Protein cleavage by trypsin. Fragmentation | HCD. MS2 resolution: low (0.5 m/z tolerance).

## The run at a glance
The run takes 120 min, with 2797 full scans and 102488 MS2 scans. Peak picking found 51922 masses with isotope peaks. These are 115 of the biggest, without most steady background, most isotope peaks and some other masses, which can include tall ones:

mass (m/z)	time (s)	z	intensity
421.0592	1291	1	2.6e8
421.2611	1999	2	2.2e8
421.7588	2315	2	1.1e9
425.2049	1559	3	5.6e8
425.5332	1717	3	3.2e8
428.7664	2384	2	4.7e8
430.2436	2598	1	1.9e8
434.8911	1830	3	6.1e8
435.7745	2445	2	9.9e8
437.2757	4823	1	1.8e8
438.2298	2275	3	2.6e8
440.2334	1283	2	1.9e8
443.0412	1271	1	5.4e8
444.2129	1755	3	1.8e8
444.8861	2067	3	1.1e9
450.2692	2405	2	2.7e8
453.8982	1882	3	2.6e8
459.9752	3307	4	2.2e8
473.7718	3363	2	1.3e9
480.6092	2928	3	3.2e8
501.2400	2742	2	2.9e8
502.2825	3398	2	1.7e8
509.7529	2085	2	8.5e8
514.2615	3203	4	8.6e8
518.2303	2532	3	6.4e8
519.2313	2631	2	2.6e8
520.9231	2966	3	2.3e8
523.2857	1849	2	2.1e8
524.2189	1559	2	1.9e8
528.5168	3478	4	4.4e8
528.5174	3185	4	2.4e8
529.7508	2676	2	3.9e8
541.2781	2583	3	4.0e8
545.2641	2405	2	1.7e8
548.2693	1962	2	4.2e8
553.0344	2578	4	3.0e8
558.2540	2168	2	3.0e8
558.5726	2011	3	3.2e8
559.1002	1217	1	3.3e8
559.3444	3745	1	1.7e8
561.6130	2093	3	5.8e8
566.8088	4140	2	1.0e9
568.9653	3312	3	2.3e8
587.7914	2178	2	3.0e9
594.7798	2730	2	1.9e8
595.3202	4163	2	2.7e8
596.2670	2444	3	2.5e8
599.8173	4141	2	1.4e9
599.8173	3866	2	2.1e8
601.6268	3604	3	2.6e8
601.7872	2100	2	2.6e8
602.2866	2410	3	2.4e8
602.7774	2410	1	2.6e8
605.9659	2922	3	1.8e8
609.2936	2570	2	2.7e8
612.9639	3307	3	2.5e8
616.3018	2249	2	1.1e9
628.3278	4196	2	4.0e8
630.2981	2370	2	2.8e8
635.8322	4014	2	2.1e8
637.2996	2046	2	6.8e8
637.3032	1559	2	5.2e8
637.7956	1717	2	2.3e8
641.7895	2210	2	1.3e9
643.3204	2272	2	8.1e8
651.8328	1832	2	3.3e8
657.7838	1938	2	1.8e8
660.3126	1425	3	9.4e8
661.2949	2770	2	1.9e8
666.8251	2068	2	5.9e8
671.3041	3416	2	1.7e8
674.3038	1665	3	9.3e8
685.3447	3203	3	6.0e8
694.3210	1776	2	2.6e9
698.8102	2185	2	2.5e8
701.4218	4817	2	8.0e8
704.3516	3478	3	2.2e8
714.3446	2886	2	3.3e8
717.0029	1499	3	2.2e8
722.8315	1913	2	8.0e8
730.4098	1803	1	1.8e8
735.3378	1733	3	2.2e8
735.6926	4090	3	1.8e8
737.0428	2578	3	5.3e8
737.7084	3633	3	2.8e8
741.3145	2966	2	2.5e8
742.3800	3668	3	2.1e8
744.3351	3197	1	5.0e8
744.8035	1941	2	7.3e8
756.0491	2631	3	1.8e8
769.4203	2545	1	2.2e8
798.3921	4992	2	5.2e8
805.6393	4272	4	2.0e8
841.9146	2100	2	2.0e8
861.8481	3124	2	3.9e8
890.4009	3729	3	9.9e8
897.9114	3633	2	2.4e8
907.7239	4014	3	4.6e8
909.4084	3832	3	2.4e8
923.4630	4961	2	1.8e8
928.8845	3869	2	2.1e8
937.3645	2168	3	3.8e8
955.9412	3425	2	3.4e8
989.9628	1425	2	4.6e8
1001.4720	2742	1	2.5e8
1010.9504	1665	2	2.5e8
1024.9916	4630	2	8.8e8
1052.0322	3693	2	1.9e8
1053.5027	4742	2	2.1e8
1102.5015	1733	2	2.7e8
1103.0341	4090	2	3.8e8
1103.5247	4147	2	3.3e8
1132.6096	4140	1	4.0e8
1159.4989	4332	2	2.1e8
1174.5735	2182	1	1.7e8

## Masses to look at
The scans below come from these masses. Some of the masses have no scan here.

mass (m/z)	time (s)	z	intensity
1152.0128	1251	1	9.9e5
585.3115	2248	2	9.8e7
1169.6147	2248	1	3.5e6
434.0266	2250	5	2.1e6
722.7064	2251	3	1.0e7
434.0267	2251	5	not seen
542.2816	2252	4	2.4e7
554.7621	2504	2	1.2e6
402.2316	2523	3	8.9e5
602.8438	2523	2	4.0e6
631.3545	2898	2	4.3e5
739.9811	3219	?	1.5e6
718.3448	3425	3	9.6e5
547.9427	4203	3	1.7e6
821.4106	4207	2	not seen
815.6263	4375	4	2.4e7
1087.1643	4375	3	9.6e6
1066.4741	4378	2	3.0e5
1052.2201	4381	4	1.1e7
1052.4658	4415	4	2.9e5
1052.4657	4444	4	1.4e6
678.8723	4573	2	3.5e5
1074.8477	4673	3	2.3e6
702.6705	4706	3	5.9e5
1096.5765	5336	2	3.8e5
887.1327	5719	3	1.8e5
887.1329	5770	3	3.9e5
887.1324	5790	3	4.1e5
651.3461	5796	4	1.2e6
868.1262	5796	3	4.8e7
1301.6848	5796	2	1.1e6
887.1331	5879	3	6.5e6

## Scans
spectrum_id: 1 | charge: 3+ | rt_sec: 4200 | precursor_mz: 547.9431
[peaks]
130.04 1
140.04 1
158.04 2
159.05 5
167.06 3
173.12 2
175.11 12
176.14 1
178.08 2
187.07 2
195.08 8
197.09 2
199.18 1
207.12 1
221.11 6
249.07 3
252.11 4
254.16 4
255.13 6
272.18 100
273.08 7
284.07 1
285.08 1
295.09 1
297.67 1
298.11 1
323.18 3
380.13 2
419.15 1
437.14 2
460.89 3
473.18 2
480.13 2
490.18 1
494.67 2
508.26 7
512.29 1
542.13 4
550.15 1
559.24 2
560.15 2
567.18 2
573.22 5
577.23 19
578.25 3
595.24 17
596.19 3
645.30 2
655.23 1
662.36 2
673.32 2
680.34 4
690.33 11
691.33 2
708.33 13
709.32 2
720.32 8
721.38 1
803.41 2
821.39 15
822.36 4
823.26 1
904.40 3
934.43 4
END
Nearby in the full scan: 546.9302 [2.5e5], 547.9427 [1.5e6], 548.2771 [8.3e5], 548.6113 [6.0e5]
Annotation:
m/z 175.11: y1 +R
m/z 272.18: y2 +P
m/z 573.22: y4 +WD
m/z 720.32: y5 +F
m/z 934.43: y7 +LT
m/z 195.08: b2 +GH
m/z 252.11: b3 +G
m/z 323.18: b4 +A
m/z 380.13: b5 +G
m/z 508.26: b7 +GA
m/z 595.24: b8 +S
m/z 708.33: b9 +I
m/z 254.16: y2-H2O
m/z 577.23: b8-H2O
m/z 690.33: b9-H2O
m/z 167.06: a2
m/z 821.39: y6 or b10
m/z 159.05: imm W
m/z 578.25: b8-H2O isotope
m/z 596.19: b8 isotope
m/z 691.33: b9-H2O isotope
m/z 709.32: b9 isotope
m/z 721.38: y5 isotope
Proposed peptide: GHGAGGASILTFWDPR
Est. probability: 99%

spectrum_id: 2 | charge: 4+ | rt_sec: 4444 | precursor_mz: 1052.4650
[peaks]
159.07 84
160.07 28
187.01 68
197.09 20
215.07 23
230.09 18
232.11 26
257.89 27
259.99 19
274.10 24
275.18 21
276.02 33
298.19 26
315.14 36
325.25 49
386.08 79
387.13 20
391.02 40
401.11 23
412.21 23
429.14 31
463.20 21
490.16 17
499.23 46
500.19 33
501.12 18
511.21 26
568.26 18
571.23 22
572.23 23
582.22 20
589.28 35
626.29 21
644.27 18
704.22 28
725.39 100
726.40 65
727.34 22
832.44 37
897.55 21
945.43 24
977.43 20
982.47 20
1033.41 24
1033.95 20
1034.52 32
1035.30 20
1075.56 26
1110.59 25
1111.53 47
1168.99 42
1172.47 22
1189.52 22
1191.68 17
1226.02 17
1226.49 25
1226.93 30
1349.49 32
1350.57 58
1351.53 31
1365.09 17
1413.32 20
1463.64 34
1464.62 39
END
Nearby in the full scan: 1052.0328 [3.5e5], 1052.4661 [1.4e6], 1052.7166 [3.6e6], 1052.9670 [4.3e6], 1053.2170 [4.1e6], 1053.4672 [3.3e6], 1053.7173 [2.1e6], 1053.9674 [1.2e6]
Annotation:
m/z 429.14: y4
m/z 589.28: y5 +C(cam)
m/z 704.22: y6 +D
m/z 832.44: y7 +K
m/z 945.43: y8 +L
m/z 1189.52: y10 +DE
m/z 1349.49: y11 +C(cam)
m/z 1226.02: y21++
m/z 1226.93: y31+++
m/z 215.07: b2 +DV
m/z 401.11: b3 +W
m/z 626.29: b5 +KP
m/z 725.39: b6 +V
m/z 982.47: b8 +PC(cam)
m/z 1110.59: b9 +Q
m/z 315.14: y3-NH3
m/z 571.23: y5-H2O
m/z 572.23: y5-NH3
m/z 1172.47: y10-NH3
m/z 197.09: b2-H2O
m/z 511.21: b4-H2O
m/z 1464.62: b12-H2O
m/z 187.01: a2
m/z 412.21: y4-NH3 or b7++
m/z 1033.41: y17++ or y26+++
m/z 159.07: imm W
Proposed peptide: DVWKPVPC(cam)QIC(cam)VC(cam)DN(deam)GNVLC(cam)DDVIC(cam)DELKDC(cam)PNAK
Est. probability: 50%
Runners-up: DVWKPVPC(cam)QIC(cam)VC(cam)DNGN(deam)VLC(cam)DDVIC(cam)DELKDC(cam)PNAK (20%); DVWKPVPC(cam)Q(deam)IC(cam)VC(cam)DNGNVLC(cam)DDVIC(cam)DELKDC(cam)PNAK (10%)

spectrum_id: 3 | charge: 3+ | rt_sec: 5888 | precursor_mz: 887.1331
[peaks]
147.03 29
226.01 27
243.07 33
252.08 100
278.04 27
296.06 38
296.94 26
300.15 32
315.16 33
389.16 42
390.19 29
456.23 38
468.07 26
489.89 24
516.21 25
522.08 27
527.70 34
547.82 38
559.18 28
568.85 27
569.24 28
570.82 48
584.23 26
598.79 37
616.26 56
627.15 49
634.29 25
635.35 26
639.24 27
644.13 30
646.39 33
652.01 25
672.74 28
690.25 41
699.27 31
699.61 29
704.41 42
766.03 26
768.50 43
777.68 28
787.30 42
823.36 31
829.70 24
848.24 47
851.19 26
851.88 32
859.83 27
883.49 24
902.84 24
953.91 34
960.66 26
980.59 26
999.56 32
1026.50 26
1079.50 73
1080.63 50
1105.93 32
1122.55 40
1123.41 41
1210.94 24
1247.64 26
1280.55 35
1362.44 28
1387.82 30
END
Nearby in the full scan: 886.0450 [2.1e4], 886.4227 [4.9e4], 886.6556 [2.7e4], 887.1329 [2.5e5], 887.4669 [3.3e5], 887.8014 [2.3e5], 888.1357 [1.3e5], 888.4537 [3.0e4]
Annotation: none made
Proposed peptide: no reliable match

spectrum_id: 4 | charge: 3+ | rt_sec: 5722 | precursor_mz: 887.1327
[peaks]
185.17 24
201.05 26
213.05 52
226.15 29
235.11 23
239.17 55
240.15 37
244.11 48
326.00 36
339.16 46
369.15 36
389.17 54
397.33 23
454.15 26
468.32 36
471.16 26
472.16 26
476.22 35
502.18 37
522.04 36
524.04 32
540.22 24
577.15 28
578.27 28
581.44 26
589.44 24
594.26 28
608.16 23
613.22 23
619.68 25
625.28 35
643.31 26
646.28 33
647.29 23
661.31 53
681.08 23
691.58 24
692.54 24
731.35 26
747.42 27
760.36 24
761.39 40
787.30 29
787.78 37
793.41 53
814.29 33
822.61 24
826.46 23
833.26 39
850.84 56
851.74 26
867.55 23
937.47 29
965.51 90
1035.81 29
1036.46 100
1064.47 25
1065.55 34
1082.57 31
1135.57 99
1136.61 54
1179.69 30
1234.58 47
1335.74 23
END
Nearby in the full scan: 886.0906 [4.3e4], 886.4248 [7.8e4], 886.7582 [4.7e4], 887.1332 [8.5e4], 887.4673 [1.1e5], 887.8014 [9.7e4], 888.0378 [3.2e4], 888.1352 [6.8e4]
Annotation:
m/z 389.17: y3 +LEK
m/z 502.18: y4 +L
m/z 646.28: y6 +SG
m/z 793.41: y7 +F
m/z 397.33: y7++
m/z 965.51: y8 +D(cam)
m/z 1036.46: y9 +A
m/z 1135.57: y10 +V
m/z 1234.58: y11 +V
m/z 1335.74: y12 +T
m/z 1082.57: b9
m/z 578.27: b5-NH3
m/z 937.47: b8-NH3
m/z 1064.47: b9-H2O
m/z 1136.61: y10 isotope
Proposed peptide: QKPQITEEQLETVVAD(cam)FSGLLEK
Est. probability: 40%

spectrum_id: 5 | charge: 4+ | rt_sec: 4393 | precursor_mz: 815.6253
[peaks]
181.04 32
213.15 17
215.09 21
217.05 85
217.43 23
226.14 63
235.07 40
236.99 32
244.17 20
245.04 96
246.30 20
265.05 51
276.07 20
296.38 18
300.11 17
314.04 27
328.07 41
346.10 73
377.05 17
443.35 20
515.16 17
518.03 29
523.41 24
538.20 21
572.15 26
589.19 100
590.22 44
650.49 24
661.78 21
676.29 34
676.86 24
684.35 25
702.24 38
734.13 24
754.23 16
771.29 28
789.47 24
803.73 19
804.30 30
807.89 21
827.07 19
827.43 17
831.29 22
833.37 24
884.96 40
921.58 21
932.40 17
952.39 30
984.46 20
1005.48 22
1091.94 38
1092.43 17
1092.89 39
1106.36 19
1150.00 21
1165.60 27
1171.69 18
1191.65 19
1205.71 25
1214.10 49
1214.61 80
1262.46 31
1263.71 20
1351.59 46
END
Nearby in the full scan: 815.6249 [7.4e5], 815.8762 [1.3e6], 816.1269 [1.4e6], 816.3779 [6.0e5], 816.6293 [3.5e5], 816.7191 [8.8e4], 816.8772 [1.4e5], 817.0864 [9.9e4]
Annotation:
m/z 276.07: y2 +EK
m/z 377.05: y3 +T
m/z 589.19: y5 +PD
m/z 702.24: y6 +L
m/z 1262.46: y11
m/z 1091.94: y19++
m/z 1165.60: y20++ +F
m/z 1214.10: y21++ +P
m/z 884.96: y23+++ +PK
m/z 245.04: b2 +DE
m/z 346.10: b3 +T
m/z 833.37: b7
m/z 1092.89: b19++
m/z 572.15: y5-NH3
m/z 932.40: y16-H2O++
m/z 328.07: b3-H2O
m/z 217.05: a2
m/z 590.22: y5 isotope
Proposed peptide: DETYVPKPFDGESFTFHADIC(cam)TLPDTEK
Est. probability: 99%

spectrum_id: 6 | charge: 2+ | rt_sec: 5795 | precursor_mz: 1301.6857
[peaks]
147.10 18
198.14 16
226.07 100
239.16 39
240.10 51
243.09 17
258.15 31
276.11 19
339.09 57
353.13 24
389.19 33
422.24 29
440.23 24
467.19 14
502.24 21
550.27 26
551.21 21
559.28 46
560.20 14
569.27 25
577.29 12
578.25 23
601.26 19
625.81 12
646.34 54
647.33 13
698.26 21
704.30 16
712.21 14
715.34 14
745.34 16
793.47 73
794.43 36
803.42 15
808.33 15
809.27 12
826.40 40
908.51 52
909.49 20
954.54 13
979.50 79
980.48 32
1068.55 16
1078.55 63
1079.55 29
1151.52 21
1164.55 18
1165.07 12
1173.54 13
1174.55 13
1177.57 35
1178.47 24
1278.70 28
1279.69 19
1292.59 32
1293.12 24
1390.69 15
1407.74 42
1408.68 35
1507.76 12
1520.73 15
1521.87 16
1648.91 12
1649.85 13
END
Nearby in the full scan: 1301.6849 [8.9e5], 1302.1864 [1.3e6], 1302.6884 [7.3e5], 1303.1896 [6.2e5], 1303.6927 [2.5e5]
Annotation:
m/z 147.10: y1 +K
m/z 276.11: y2 +E
m/z 389.19: y3 +L
m/z 502.24: y4 +L
m/z 559.28: y5 +G
m/z 646.34: y6 +S
m/z 793.47: y7 +F
m/z 908.51: y8 +D
m/z 979.50: y9 +A
m/z 1078.55: y10 +V
m/z 1177.57: y11 +V
m/z 1278.70: y12 +T
m/z 1407.74: y13 +E
m/z 1520.73: y14 +L
m/z 1648.91: y15 +Q
m/z 1173.54: y21++
m/z 954.54: b8
m/z 258.15: y2-H2O
m/z 1390.69: y13-NH3
m/z 239.16: b2-H2O
m/z 240.10: b2-NH3
m/z 577.29: b5-H2O
m/z 578.25: b5-NH3
m/z 808.33: b7-NH3
m/z 1507.76: b13-NH3
m/z 704.30: y13++ or b12-H2O++
m/z 1164.55: y21-H2O++ or b21++
m/z 1292.59: parent-H2O++
m/z 560.20: y5 isotope
m/z 647.33: y6 isotope
m/z 794.43: y7 isotope
m/z 909.49: y8 isotope
m/z 980.48: y9 isotope
m/z 1079.55: y10 isotope
m/z 1178.47: y11 isotope
m/z 1279.69: y12 isotope
m/z 1408.68: y13 isotope
m/z 1521.87: y14 isotope
m/z 1649.85: y15 isotope
Proposed peptide: QKPQITEEQLETVVADFSGLLEK
Est. probability: 99%

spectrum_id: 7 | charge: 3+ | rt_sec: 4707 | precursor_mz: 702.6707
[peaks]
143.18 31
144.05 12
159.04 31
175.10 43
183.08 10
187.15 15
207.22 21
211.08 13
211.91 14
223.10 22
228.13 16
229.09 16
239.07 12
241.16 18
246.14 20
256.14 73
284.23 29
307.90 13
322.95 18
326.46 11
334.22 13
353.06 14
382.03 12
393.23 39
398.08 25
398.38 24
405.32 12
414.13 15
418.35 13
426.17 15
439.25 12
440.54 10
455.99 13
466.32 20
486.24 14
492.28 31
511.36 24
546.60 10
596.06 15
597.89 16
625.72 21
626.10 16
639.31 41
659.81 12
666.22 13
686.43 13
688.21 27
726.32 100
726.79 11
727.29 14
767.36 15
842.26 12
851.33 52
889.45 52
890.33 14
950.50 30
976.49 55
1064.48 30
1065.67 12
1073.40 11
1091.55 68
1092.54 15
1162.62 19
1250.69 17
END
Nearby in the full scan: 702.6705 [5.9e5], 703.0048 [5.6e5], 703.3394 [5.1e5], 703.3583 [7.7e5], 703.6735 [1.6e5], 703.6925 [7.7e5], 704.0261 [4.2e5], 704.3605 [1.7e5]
Annotation: none made
Proposed peptide: no peptide assigned

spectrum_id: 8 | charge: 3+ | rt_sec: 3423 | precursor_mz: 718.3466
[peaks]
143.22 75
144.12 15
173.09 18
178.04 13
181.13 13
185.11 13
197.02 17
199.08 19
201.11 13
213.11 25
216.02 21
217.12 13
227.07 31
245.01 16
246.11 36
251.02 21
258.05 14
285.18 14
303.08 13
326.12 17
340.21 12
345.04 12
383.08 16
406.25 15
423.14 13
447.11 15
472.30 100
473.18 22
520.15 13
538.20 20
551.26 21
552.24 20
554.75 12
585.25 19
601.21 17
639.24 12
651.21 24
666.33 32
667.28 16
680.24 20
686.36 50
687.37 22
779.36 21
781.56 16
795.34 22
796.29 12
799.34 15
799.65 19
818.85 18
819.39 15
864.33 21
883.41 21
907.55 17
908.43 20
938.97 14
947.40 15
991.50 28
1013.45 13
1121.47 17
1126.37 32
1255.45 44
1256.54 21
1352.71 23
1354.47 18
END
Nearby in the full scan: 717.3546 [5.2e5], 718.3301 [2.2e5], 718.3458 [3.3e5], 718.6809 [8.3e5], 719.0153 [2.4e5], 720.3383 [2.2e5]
Annotation:
m/z 246.11: y2 +VK
m/z 472.30: y4 +PE
m/z 585.25: y5 +L
m/z 686.36: y6 +T
m/z 799.34: y7 +L
m/z 251.02: b2 +LH
m/z 423.14: b4 +GD
m/z 680.24: b6 +EQ
m/z 795.34: b7 +D
m/z 1126.37: b10 +SED
m/z 1255.45: b11 +E
m/z 1354.47: b12 +V
m/z 864.33: b8-H2O
m/z 554.75: b10-H2O++
m/z 473.18: y4 isotope
m/z 687.37: y6 isotope
m/z 796.29: b7 isotope
m/z 1256.54: b11 isotope
Proposed peptide: LHGDEQDSEDEVLTLPEVK
Est. probability: 99%

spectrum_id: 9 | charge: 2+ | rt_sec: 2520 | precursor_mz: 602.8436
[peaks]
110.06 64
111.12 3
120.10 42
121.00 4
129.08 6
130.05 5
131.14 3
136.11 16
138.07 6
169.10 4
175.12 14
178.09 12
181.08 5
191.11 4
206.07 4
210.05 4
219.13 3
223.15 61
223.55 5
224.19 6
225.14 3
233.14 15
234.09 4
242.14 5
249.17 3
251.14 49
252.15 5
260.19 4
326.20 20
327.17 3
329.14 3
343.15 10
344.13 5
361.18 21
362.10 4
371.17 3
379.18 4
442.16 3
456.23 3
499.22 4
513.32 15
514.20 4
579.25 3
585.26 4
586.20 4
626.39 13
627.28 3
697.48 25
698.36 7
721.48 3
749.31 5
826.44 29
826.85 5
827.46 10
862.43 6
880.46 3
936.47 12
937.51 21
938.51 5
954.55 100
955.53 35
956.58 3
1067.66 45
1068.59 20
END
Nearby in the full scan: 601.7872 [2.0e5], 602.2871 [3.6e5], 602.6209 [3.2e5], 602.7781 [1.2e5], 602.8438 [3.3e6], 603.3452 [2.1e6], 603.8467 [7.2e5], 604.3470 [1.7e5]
Annotation:
m/z 175.12: y1 +R
m/z 343.15: y3 +PA
m/z 456.23: y4 +L
m/z 513.32: y5 +G
m/z 626.39: y6 +L
m/z 697.48: y7 +A
m/z 826.44: y8 +E
m/z 954.55: y9 +Q
m/z 1067.66: y10 +L
m/z 251.14: b2 +HL
m/z 379.18: b3 +Q
m/z 579.25: b5 +EA
m/z 749.31: b7 +LG
m/z 862.43: b8 +L
m/z 326.20: y3-NH3
m/z 936.47: y9-H2O
m/z 937.51: y9-NH3
m/z 233.14: b2-H2O
m/z 361.18: b3-H2O
m/z 223.15: a2
m/z 514.20: y5 isotope
m/z 627.28: y6 isotope
m/z 698.36: y7 isotope
m/z 938.51: y9-NH3 isotope
m/z 955.53: y9 isotope
m/z 1068.59: y10 isotope
Proposed peptide: HLQEALGLPAR
Est. probability: 99%

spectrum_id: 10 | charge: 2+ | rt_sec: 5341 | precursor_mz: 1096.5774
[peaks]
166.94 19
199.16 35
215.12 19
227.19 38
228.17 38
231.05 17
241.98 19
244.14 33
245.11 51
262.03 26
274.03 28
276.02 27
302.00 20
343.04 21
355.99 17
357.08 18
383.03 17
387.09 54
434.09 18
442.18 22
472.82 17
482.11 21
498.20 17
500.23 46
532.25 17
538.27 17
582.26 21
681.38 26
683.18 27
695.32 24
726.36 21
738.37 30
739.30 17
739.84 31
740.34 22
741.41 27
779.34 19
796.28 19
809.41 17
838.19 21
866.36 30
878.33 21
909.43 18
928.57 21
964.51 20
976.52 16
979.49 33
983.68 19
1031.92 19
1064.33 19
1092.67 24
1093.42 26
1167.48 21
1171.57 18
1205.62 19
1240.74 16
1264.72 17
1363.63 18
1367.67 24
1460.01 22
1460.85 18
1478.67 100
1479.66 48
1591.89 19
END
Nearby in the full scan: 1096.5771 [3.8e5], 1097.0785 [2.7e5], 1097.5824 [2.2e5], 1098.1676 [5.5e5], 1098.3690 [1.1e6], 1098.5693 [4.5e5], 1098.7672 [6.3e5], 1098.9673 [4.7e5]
Annotation:
m/z 262.03: y2 +QD
m/z 928.57: y8
m/z 726.36: y13++
m/z 274.03: b3 +SGE
m/z 387.09: b4 +L
m/z 500.23: b5 +L
m/z 741.41: b7 +LQ
m/z 1264.72: b12
m/z 1363.63: b13 +V
m/z 1478.67: b14 +D
m/z 739.84: b14++
m/z 1591.89: b15 +I
m/z 909.43: b17++ +IL
m/z 357.08: y3-H2O
m/z 482.11: b5-H2O
m/z 1479.66: b14 isotope
Proposed peptide: SGELLLQGVHDDVDIILLQD
Est. probability: 99%

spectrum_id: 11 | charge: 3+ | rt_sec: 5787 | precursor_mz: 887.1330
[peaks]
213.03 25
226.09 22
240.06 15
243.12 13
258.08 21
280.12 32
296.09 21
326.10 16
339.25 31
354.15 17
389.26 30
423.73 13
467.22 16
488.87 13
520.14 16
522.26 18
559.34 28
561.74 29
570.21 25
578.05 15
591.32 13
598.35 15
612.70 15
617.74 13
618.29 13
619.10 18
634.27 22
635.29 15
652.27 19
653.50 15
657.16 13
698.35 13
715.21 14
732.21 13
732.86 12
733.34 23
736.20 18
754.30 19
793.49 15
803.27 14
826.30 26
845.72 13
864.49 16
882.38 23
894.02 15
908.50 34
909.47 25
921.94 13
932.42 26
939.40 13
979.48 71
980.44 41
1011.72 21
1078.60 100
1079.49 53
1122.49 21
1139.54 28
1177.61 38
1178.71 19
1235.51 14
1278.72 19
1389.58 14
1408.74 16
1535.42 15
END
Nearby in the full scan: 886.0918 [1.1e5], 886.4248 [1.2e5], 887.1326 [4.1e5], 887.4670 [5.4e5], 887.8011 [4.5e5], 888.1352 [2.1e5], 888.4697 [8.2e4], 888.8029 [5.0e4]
Against scan 6, the neutral mass is about 57.02 Da heavier. The peaks in common include scan 6's y3, y5, y7, y8, y9, y10, y11 and y12.
Annotation:
m/z 389.26: y3 +LEK
m/z 559.34: y5 +GL
m/z 280.12: y5++
m/z 793.49: y7 +FS
m/z 908.50: y8 +D
m/z 979.48: y9 +A
m/z 1078.60: y10 +V
m/z 1177.61: y11 +V
m/z 1278.72: y12 +T
m/z 652.27: b5
m/z 882.38: b7 +TE
m/z 1139.54: b9 +EQ
m/z 570.21: b9++
m/z 296.09: b2-H2O
m/z 522.26: b4-NH3
m/z 634.27: b5-H2O
m/z 864.49: b7-H2O
m/z 1122.49: b9-NH3
m/z 732.86: b12-H2O++
m/z 909.47: y8 isotope
m/z 980.44: y9 isotope
m/z 1178.71: y11 isotope
Proposed peptide: (cam)-QKPQITEEQLETVVADFSGLLEK
Est. probability: 55%
Runners-up: QK(cam)PQITEEQLETVVADFSGLLEK (15%)

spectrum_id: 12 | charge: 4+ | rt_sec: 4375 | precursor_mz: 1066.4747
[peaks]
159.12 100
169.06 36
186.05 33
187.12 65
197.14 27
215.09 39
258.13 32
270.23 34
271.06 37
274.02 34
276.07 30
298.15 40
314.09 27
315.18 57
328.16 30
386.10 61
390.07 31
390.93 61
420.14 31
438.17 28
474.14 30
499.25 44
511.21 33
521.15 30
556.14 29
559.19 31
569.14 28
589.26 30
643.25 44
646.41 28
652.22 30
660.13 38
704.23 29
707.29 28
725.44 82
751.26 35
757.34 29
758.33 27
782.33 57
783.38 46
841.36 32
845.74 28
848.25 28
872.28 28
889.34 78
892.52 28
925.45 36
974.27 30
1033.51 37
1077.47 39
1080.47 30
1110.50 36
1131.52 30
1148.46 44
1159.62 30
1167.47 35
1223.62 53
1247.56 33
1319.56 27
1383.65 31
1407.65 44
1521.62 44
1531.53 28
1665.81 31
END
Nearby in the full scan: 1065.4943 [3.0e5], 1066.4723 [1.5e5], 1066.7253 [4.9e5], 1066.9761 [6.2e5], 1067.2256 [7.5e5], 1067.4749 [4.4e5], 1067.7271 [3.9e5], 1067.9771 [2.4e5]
Annotation:
m/z 589.26: y5
m/z 704.23: y6 +D
m/z 889.34: y7 +K(cam)
m/z 1131.52: y9 +EL
m/z 215.09: b2 +DV
m/z 725.44: b6
m/z 1110.50: b9 +PC(cam)Q
m/z 556.14: b9++
m/z 1223.62: b10 +I
m/z 1383.65: b11 +C(cam)
m/z 872.28: y7-NH3
m/z 197.14: b2-H2O
m/z 511.21: b4-H2O
m/z 707.29: b6-H2O
m/z 187.12: a2
m/z 314.09: y3-H2O or b5++
m/z 159.12: imm W
Proposed peptide: DVWKPVPC(cam)QIC(cam)VC(cam)DNGNVLC(cam)DDVIC(cam)DELK(cam)DC(cam)PNAK
Est. probability: 20%
Runners-up: DVWKPVPC(cam)QIC(cam)VC(cam)DNGNVLC(cam)DDVIC(cam)DELKD(cam)C(cam)PNAK (10%)

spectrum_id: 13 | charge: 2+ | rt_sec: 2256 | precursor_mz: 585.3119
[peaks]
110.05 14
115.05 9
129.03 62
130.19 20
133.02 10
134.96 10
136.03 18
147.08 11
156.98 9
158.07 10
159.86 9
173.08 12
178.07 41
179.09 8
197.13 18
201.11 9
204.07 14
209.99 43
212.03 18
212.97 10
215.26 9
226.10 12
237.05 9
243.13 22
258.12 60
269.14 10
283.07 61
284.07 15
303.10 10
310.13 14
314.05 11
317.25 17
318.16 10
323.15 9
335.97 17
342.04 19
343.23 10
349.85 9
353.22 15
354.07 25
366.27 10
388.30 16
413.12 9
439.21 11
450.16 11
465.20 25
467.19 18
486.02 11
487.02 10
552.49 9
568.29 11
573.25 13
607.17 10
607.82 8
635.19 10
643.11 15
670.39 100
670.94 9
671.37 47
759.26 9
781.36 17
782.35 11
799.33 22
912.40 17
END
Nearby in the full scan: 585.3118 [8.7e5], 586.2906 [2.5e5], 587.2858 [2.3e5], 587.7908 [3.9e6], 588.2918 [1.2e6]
Annotation:
m/z 147.08: y1 +K
m/z 204.07: y2 +G
m/z 317.25: y3 +L
m/z 388.30: y4 +A
m/z 573.25: y6 +GQ
m/z 670.39: y7 +P
m/z 799.33: y8 +E
m/z 912.40: y9 +L
m/z 129.03: b2 +GA
m/z 258.12: b3 +E
m/z 353.22: b4-H2O
Proposed peptide: GAELEPGQALGK
Est. probability: 99%

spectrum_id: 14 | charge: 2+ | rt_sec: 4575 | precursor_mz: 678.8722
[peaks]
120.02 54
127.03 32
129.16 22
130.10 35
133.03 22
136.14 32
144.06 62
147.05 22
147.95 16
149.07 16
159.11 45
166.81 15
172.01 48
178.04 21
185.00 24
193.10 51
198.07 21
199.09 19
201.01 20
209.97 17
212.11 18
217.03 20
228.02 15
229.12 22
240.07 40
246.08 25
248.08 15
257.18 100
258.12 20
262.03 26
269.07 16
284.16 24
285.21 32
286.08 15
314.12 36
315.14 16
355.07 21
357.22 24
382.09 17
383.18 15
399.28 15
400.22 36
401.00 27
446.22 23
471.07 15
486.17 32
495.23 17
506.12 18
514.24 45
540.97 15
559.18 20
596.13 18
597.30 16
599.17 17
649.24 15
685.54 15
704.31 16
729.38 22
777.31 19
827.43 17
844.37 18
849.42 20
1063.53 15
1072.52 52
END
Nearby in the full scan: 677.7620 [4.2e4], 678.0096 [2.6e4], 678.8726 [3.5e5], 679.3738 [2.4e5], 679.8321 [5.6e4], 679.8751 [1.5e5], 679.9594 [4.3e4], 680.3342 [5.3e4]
Annotation:
m/z 147.05: y1 +K
m/z 246.08: y2 +V
m/z 446.22: y4 +AE
m/z 559.18: y5 +I
m/z 729.38: y7 +GI
m/z 844.37: y8 +D
m/z 1072.52: y10 +DL
m/z 172.01: b1 +(cam)-N
m/z 285.21: b2 +L
m/z 400.22: b3 +D
m/z 228.02: y2-H2O
m/z 229.12: y2-NH3
m/z 827.43: y8-NH3
m/z 382.09: b3-H2O
m/z 495.23: b4-H2O
m/z 144.06: a1
m/z 257.18: a2
Proposed peptide: (cam)-NLDLDGIIAEVK
Est. probability: 85%

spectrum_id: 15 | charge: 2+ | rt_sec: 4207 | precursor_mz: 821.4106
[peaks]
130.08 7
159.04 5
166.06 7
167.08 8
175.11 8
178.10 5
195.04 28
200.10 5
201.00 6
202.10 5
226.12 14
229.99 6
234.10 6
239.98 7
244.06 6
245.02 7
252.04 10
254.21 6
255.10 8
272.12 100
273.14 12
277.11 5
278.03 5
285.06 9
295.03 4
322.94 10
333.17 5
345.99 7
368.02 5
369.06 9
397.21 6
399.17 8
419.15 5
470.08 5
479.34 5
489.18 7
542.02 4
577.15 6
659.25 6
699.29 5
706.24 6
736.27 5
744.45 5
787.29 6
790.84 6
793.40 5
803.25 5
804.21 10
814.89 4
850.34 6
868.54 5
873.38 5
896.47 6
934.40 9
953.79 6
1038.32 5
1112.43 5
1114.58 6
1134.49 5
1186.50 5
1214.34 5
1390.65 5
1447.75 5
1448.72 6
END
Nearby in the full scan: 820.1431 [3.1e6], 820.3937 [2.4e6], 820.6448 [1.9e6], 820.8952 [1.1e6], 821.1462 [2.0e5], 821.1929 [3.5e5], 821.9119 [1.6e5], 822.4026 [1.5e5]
Same neutral mass as scan 1, in a different charge state and at about the same time. Shared peaks include that scan's b2, b3, b4, y1, y2 and y7.
Annotation:
m/z 175.11: y1 +R
m/z 272.12: y2 +P
m/z 934.40: y7
m/z 1134.49: y9 +SI
m/z 1390.65: y13
m/z 1447.75: y14 +G
m/z 195.04: b2 +GH
m/z 252.04: b3 +G
m/z 322.94: b4 +A
m/z 255.10: y2-NH3
m/z 369.06: y3-H2O
m/z 234.10: b3-H2O
m/z 419.15: b6-H2O
m/z 577.15: b8-H2O
m/z 167.08: a2
m/z 295.03: a4
m/z 159.04: imm W
m/z 1448.72: y14 isotope
Proposed peptide: GHGAGGASILTFWDPR
Est. probability: 99%

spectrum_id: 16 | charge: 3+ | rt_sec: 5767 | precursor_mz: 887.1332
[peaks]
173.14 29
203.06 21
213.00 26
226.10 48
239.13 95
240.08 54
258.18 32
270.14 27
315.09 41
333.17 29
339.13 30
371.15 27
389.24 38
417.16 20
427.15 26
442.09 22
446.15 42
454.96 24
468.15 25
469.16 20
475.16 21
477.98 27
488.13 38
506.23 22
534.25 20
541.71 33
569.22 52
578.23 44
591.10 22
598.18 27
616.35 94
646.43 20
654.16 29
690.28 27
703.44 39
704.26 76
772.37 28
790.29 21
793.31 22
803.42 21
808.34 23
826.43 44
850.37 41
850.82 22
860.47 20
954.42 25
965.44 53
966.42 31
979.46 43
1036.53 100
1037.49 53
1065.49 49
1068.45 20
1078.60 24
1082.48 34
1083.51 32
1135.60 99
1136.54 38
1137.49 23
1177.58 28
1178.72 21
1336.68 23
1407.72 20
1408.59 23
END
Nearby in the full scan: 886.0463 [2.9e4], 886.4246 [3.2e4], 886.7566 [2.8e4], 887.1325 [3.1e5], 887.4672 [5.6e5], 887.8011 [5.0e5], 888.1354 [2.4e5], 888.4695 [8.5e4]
Relative to scan 6, this peptide measures about 57.02 Da heavier. Recurring here: that scan's b8. Moved by the same mass: that scan's y2 to 333.17, y3 to 446.15, y5 to 616.35, y6 to 703.44, y7 to 850.37.
Annotation:
m/z 333.17: y2 +E(cam)K
m/z 446.15: y3 +L
m/z 616.35: y5 +GL
m/z 703.44: y6 +S
m/z 850.37: y7 +F
m/z 965.44: y8 +D
m/z 1036.53: y9 +A
m/z 1135.60: y10 +V
m/z 954.42: b8
m/z 477.98: b8++
m/z 1082.48: b9 +Q
m/z 541.71: b9++
m/z 979.46: b17++
m/z 239.13: b2-H2O
m/z 808.34: b7-NH3
m/z 1065.49: b9-NH3
m/z 1177.58: b10-H2O
m/z 1407.72: b12-H2O
m/z 803.42: b14-H2O++
m/z 966.42: y8 isotope
m/z 1037.49: y9 isotope
m/z 1136.54: y10 isotope
m/z 1178.72: b10-H2O isotope
Proposed peptide: QKPQITEEQLETVVADFSGLLE(cam)K
Est. probability: 70%

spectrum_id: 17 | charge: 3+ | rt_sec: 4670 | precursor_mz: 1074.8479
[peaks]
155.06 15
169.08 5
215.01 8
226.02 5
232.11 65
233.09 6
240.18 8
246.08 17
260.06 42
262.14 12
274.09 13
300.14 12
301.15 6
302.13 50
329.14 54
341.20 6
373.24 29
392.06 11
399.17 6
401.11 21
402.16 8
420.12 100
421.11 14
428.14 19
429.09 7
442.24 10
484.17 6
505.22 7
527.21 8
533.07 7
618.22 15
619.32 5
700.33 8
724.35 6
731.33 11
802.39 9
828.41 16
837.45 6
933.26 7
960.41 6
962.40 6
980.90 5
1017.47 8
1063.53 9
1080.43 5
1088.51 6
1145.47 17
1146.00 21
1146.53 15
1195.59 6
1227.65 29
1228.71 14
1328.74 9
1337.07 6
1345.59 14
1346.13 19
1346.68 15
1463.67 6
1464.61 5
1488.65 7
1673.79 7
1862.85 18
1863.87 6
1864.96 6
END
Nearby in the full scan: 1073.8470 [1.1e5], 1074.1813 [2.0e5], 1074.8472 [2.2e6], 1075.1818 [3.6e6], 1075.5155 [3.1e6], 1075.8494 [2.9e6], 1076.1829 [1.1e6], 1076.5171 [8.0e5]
Annotation:
m/z 262.14: y2 +KD
m/z 618.22: y5 +NLE
m/z 731.33: y6 +L
m/z 802.39: y7 +A
m/z 1017.47: y9 +NT
m/z 1227.65: y11 +PL
m/z 1328.74: y12 +T
m/z 1488.65: y13 +C(cam)
m/z 1862.85: y16 +PNY
m/z 1146.00: y20++
m/z 1195.59: y21++ +V
m/z 1346.13: y24++ +PGF
m/z 260.06: b2 +C(cam)V
m/z 420.12: b3 +C(cam)
m/z 533.07: b4 +L
m/z 933.26: b8
m/z 373.24: y3-H2O
m/z 232.11: a2
m/z 392.06: a3
m/z 505.22: a4
m/z 421.11: b3 isotope
m/z 619.32: y5 isotope
m/z 1228.71: y11 isotope
m/z 1863.87: y16 isotope
Proposed peptide: C(cam)VC(cam)LPGFVPSDKPNYC(cam)TPLNTALNLEKD
Est. probability: 99%

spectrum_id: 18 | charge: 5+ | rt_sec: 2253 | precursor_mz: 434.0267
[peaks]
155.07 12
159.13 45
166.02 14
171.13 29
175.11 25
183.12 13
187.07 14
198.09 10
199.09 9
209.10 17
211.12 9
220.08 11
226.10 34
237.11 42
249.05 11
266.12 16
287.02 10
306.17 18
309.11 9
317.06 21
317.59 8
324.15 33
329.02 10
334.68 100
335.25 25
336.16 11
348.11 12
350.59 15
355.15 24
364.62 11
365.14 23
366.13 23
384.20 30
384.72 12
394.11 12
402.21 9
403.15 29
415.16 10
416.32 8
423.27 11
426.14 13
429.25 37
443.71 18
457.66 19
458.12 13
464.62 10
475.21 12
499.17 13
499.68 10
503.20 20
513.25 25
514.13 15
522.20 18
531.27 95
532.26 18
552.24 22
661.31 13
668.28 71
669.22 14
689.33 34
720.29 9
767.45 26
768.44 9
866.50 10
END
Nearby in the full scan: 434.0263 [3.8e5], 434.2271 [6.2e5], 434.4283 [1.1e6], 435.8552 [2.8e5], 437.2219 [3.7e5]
Annotation:
m/z 175.11: y1 +R
m/z 403.15: y3 +VE
m/z 531.27: y4 +Q
m/z 668.28: y5 +H
m/z 334.68: y5++
m/z 767.45: y6 +V
m/z 866.50: y7 +V
m/z 187.07: b2 +SV
m/z 324.15: b3 +H
m/z 423.27: b4 +V
m/z 552.24: b5 +E
m/z 689.33: b6 +H
m/z 522.20: b9++ +PQE
m/z 306.17: b3-H2O
m/z 159.13: a2
m/z 513.25: y4-H2O or b9-H2O++
m/z 532.26: y4 isotope
m/z 669.22: y5 isotope
m/z 768.44: y6 isotope
Proposed peptide: SVHVEHPQEASVVVHQVER
Est. probability: 99%

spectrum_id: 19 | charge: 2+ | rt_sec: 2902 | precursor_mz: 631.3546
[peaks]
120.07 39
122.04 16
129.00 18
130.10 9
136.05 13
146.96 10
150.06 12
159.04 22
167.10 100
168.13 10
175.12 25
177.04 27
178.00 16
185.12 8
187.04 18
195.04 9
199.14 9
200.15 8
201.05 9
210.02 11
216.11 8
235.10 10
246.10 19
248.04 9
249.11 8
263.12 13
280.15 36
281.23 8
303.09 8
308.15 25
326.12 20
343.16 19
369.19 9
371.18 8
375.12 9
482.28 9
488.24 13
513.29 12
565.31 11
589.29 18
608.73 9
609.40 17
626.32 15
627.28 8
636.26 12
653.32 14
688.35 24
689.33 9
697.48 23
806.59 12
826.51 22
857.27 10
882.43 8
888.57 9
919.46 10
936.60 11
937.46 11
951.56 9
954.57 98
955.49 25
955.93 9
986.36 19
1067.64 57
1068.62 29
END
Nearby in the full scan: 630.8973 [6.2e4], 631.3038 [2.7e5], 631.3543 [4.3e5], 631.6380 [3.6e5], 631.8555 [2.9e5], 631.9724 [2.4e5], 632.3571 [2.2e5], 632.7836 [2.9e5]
Relative to scan 9, the neutral mass is about 57.02 Da heavier. Shared peaks include scan 9's y1, y3, y5, y6, y7, y8, y9 and y10. Shifted by that mass: scan 9's b2 to 308.15, b5 to 636.26, b8 to 919.46.
Annotation:
m/z 175.12: y1 +R
m/z 246.10: y2 +A
m/z 343.16: y3 +P
m/z 513.29: y5 +GL
m/z 626.32: y6 +L
m/z 697.48: y7 +A
m/z 826.51: y8 +E
m/z 954.57: y9 +Q
m/z 1067.64: y10 +L
m/z 308.15: b2 +H(cam)L
m/z 565.31: b4 +QE
m/z 636.26: b5 +A
m/z 919.46: b8 +LGL
m/z 609.40: y6-NH3
m/z 937.46: y9-NH3
m/z 167.10: a1
m/z 280.15: a2
m/z 627.28: y6 isotope
m/z 955.49: y9 isotope
m/z 1068.62: y10 isotope
Proposed peptide: H(cam)LQEALGLPAR
Est. probability: 65%
Runners-up: (cam)-HLQEALGLPAR (25%)

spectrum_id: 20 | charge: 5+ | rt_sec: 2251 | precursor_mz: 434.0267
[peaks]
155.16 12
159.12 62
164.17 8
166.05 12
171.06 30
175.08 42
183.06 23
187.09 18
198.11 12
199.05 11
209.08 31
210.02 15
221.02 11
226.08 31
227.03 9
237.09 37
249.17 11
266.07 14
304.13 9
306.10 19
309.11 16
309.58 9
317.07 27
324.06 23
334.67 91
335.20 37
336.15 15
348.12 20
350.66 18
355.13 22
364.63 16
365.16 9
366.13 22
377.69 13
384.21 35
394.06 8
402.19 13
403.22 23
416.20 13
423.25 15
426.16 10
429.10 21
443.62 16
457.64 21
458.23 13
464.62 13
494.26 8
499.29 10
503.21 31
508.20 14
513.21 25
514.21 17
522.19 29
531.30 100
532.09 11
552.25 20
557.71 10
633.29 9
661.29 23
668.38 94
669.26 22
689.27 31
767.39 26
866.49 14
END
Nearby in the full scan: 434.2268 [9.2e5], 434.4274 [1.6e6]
Same precursor as scan 18 and at about the same time. Recurring here: that scan's b9++, y1, y3, y4, y5, y5++, y6 and y7.
Annotation:
m/z 175.08: y1 +R
m/z 304.13: y2 +E
m/z 403.22: y3 +V
m/z 531.30: y4 +Q
m/z 668.38: y5 +H
m/z 334.67: y5++
m/z 767.39: y6 +V
m/z 384.21: y6++
m/z 866.49: y7 +V
m/z 187.09: b2 +SV
m/z 324.06: b3 +H
m/z 423.25: b4 +V
m/z 552.25: b5 +E
m/z 689.27: b6 +H
m/z 522.19: b9++ +PQE
m/z 557.71: b10++ +A
m/z 306.10: b3-H2O
m/z 159.12: a2
m/z 513.21: y4-H2O or b9-H2O++
m/z 669.26: y5 isotope
Proposed peptide: SVHVEHPQEASVVVHQVER
Est. probability: 99%

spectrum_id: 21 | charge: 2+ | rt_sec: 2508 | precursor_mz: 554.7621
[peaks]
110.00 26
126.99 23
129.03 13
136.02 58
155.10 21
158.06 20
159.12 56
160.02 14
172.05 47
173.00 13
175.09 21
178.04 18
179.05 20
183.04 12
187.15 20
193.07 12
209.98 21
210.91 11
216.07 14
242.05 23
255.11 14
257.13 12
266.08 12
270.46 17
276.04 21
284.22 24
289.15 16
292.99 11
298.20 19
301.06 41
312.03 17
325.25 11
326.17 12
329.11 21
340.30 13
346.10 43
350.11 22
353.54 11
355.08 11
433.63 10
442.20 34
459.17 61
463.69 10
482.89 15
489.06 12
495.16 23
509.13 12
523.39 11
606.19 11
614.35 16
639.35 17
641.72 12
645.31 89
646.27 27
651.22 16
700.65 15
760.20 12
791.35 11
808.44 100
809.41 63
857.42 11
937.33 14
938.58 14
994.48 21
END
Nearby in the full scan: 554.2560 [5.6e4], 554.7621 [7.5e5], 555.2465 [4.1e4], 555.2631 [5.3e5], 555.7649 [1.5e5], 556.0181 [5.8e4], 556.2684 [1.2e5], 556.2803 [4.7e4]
Annotation:
m/z 175.09: y1 +R
m/z 289.15: y2 +N
m/z 346.10: y3 +G
m/z 459.17: y4 +L
m/z 645.31: y5 +W
m/z 808.44: y6 +Y
m/z 937.33: y7 +E
m/z 994.48: y8 +G
m/z 172.05: b2 +NG
m/z 301.06: b3 +E
m/z 158.06: y1-NH3
m/z 329.11: y3-NH3
m/z 442.20: y4-NH3
m/z 791.35: y6-NH3
m/z 155.10: b2-NH3
m/z 136.02: imm Y
m/z 159.12: imm W
m/z 646.27: y5 isotope
m/z 809.41: y6 isotope
Proposed peptide: NGEYWLGNR
Est. probability: 99%

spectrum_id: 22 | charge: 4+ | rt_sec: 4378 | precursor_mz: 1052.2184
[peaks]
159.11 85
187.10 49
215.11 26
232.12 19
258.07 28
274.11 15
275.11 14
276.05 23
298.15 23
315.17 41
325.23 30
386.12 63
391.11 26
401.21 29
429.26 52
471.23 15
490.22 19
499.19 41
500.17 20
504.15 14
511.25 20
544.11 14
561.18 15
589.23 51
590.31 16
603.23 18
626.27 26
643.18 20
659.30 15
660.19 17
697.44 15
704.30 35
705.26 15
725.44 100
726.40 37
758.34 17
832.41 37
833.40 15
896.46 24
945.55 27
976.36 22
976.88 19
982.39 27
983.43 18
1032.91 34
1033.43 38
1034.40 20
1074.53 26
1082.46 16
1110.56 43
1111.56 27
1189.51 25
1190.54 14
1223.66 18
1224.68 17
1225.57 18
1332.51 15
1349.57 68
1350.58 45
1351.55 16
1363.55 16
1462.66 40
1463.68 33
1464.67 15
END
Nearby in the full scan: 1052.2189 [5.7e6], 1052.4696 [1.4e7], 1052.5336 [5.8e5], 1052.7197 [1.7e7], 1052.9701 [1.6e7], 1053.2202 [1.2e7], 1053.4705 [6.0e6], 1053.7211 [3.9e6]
Annotation:
m/z 429.26: y4
m/z 589.23: y5 +C(cam)
m/z 704.30: y6 +D
m/z 832.41: y7 +K
m/z 945.55: y8 +L
m/z 1074.53: y9 +E
m/z 1189.51: y10 +D
m/z 1349.57: y11 +C(cam)
m/z 1462.66: y12 +I
m/z 896.46: y15++ +DDV
m/z 976.36: y16++ +C(cam)
m/z 1033.43: y17++ +L
m/z 1082.46: y18++ +V
m/z 215.11: b2 +DV
m/z 401.21: b3 +W
m/z 626.27: b5 +KP
m/z 725.44: b6 +V
m/z 982.39: b8 +PC(cam)
m/z 1110.56: b9 +Q
m/z 1223.66: b10 +I
m/z 315.17: y3-NH3
m/z 1332.51: y11-NH3
m/z 511.25: b4-H2O
m/z 187.10: a2
m/z 697.44: a6
m/z 159.11: imm W
m/z 590.31: y5 isotope
m/z 705.26: y6 isotope
m/z 726.40: b6 isotope
m/z 833.40: y7 isotope
m/z 983.43: b8 isotope
m/z 1111.56: b9 isotope
m/z 1190.54: y10 isotope
m/z 1224.68: b10 isotope
m/z 1350.58: y11 isotope
m/z 1463.68: y12 isotope
Proposed peptide: DVWKPVPC(cam)QIC(cam)VC(cam)DNGNVLC(cam)DDVIC(cam)DELKDC(cam)PNAK
Est. probability: 99%

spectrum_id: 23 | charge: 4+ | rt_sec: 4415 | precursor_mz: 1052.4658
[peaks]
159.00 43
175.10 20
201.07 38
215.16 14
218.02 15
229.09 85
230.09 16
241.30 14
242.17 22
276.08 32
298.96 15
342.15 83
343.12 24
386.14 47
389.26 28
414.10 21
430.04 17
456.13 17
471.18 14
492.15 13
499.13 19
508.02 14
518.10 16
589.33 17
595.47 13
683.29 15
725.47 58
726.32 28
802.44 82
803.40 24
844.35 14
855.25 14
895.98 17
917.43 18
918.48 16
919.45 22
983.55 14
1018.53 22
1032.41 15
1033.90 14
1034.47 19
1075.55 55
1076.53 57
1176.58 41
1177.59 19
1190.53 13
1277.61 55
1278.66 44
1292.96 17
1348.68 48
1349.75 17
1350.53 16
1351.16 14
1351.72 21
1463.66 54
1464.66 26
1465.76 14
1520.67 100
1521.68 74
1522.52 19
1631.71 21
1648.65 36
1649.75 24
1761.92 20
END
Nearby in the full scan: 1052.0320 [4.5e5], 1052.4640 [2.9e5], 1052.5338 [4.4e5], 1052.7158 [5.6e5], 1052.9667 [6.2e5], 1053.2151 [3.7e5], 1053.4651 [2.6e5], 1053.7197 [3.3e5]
Relative to scan 22, this peptide measures about 0.99 Da heavier. The peaks in common include that scan's b2, b6 and y17++.
Annotation:
m/z 218.02: y2 +AK
m/z 430.04: y4 +PN(deam)
m/z 1075.55: y9
m/z 1190.53: y10 +D
m/z 1463.66: y12 +IC(cam)
m/z 1033.90: y17++
m/z 215.16: b2 +DV
m/z 725.47: b6
m/z 492.15: b8++ +PC(cam)
m/z 201.07: y2-NH3 or b3++
m/z 159.00: imm W
m/z 726.32: b6 isotope
m/z 1464.66: y12 isotope
Proposed peptide: DVWKPVPC(cam)QIC(cam)VC(cam)DNGNVLC(cam)DDVIC(cam)DELKDC(cam)PN(deam)AK
Est. probability: 55%

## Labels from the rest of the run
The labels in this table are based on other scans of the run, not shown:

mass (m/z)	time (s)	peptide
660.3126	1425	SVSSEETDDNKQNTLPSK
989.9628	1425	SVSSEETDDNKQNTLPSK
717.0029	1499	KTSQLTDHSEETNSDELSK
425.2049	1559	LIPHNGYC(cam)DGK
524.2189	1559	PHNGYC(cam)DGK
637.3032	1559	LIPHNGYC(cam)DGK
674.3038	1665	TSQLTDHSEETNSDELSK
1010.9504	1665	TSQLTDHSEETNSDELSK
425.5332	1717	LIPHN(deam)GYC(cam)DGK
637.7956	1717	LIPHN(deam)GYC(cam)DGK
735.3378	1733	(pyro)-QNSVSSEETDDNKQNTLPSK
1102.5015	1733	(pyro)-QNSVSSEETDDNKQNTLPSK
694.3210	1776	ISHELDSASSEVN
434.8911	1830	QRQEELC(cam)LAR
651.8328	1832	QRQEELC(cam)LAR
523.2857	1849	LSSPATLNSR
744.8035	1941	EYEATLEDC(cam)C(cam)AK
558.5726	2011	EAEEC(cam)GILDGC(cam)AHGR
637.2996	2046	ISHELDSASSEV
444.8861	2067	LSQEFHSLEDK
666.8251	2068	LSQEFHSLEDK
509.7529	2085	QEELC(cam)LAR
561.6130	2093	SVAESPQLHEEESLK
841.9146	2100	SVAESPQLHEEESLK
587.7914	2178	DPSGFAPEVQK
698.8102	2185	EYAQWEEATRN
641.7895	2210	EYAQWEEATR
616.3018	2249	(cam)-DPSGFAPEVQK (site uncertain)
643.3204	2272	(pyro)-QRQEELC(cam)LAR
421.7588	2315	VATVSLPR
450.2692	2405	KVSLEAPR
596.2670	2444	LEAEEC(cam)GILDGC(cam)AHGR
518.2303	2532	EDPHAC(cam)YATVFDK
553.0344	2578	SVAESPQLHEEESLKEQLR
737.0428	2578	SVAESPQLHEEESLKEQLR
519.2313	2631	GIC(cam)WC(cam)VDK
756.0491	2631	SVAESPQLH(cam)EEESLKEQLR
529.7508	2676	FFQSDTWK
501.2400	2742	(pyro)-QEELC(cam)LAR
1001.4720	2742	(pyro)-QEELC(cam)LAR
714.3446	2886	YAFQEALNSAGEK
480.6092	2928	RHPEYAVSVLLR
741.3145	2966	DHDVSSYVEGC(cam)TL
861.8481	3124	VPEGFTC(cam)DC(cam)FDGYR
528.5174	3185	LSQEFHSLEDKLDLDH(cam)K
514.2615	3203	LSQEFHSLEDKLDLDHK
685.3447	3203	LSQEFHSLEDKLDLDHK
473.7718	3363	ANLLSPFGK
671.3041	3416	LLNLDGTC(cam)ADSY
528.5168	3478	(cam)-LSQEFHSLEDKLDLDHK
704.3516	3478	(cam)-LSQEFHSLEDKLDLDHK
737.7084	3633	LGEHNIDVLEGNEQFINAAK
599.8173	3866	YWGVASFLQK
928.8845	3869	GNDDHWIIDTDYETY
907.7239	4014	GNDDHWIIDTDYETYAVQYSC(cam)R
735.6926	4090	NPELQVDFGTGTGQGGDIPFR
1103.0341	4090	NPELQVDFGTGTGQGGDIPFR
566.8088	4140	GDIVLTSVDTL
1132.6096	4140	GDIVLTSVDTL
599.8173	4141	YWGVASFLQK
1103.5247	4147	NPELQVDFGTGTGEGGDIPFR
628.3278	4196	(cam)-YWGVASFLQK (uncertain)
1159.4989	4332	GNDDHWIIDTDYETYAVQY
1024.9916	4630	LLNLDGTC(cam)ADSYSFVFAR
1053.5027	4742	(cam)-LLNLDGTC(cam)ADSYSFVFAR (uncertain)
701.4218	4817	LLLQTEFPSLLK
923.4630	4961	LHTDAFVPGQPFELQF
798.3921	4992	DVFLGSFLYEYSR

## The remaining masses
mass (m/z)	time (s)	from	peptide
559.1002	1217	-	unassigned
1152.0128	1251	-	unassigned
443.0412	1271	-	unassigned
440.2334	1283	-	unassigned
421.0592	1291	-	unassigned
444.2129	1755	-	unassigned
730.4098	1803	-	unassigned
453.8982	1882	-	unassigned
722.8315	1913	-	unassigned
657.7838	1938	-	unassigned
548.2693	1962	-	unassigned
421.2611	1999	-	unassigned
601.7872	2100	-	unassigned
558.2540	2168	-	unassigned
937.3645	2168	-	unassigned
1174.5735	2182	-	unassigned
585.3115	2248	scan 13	GAELEPGQALGK
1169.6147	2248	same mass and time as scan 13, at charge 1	GAELEPGQALGK
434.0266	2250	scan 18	SVHVEHPQEASVVVHQVER
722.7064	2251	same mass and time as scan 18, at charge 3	SVHVEHPQEASVVVHQVER
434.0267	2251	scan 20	SVHVEHPQEASVVVHQVER
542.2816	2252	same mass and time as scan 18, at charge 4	SVHVEHPQEASVVVHQVER
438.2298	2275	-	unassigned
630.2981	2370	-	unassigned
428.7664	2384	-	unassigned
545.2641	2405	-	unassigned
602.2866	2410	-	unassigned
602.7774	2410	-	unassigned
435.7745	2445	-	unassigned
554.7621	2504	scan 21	NGEYWLGNR
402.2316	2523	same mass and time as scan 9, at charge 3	HLQEALGLPAR
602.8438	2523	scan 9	HLQEALGLPAR
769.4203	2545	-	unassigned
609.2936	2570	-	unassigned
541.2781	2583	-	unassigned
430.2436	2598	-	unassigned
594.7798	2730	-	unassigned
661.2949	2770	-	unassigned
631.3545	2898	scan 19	H(cam)LQEALGLPAR (site uncertain)
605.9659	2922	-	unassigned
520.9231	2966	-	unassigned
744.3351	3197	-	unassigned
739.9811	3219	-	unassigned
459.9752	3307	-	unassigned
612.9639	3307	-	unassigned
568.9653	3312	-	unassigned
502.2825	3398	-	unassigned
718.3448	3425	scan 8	LHGDEQDSEDEVLTLPEVK
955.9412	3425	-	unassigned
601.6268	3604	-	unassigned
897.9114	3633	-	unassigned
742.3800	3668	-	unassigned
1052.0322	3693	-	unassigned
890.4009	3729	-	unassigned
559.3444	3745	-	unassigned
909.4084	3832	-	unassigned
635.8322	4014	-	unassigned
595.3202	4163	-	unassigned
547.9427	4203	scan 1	GHGAGGASILTFWDPR
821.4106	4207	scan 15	GHGAGGASILTFWDPR
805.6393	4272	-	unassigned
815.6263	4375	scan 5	DETYVPKPFDGESFTFHADIC(cam)TLPDTEK
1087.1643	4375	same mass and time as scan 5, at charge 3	DETYVPKPFDGESFTFHADIC(cam)TLPDTEK
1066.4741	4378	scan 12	DVWKPVPC(cam)QIC(cam)VC(cam)DNGNVLC(cam)DDVIC(cam)DELK(cam)DC(cam)PNAK (only a guess)
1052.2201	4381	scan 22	DVWKPVPC(cam)QIC(cam)VC(cam)DNGNVLC(cam)DDVIC(cam)DELKDC(cam)PNAK
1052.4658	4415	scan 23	DVWKPVPC(cam)QIC(cam)VC(cam)DNGNVLC(cam)DDVIC(cam)DELKDC(cam)PN(deam)AK (uncertain)
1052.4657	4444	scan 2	DVWKPVPC(cam)QIC(cam)VC(cam)DN(deam)GNVLC(cam)DDVIC(cam)DELKDC(cam)PNAK (uncertain)
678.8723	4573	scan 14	(cam)-NLDLDGIIAEVK
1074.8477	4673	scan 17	C(cam)VC(cam)LPGFVPSDKPNYC(cam)TPLNTALNLEKD
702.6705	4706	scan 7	unassigned
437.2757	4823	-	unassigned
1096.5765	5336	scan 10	SGELLLQGVHDDVDIILLQD
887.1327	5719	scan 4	QKPQITEEQLETVVAD(cam)FSGLLEK (only a guess)
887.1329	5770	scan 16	QKPQITEEQLETVVADFSGLLE(cam)K (uncertain)
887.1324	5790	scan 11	(cam)-QKPQITEEQLETVVADFSGLLEK (uncertain)
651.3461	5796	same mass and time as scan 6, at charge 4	QKPQITEEQLETVVADFSGLLEK
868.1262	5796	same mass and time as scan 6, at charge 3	QKPQITEEQLETVVADFSGLLEK
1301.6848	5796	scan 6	QKPQITEEQLETVVADFSGLLEK
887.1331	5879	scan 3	unassigned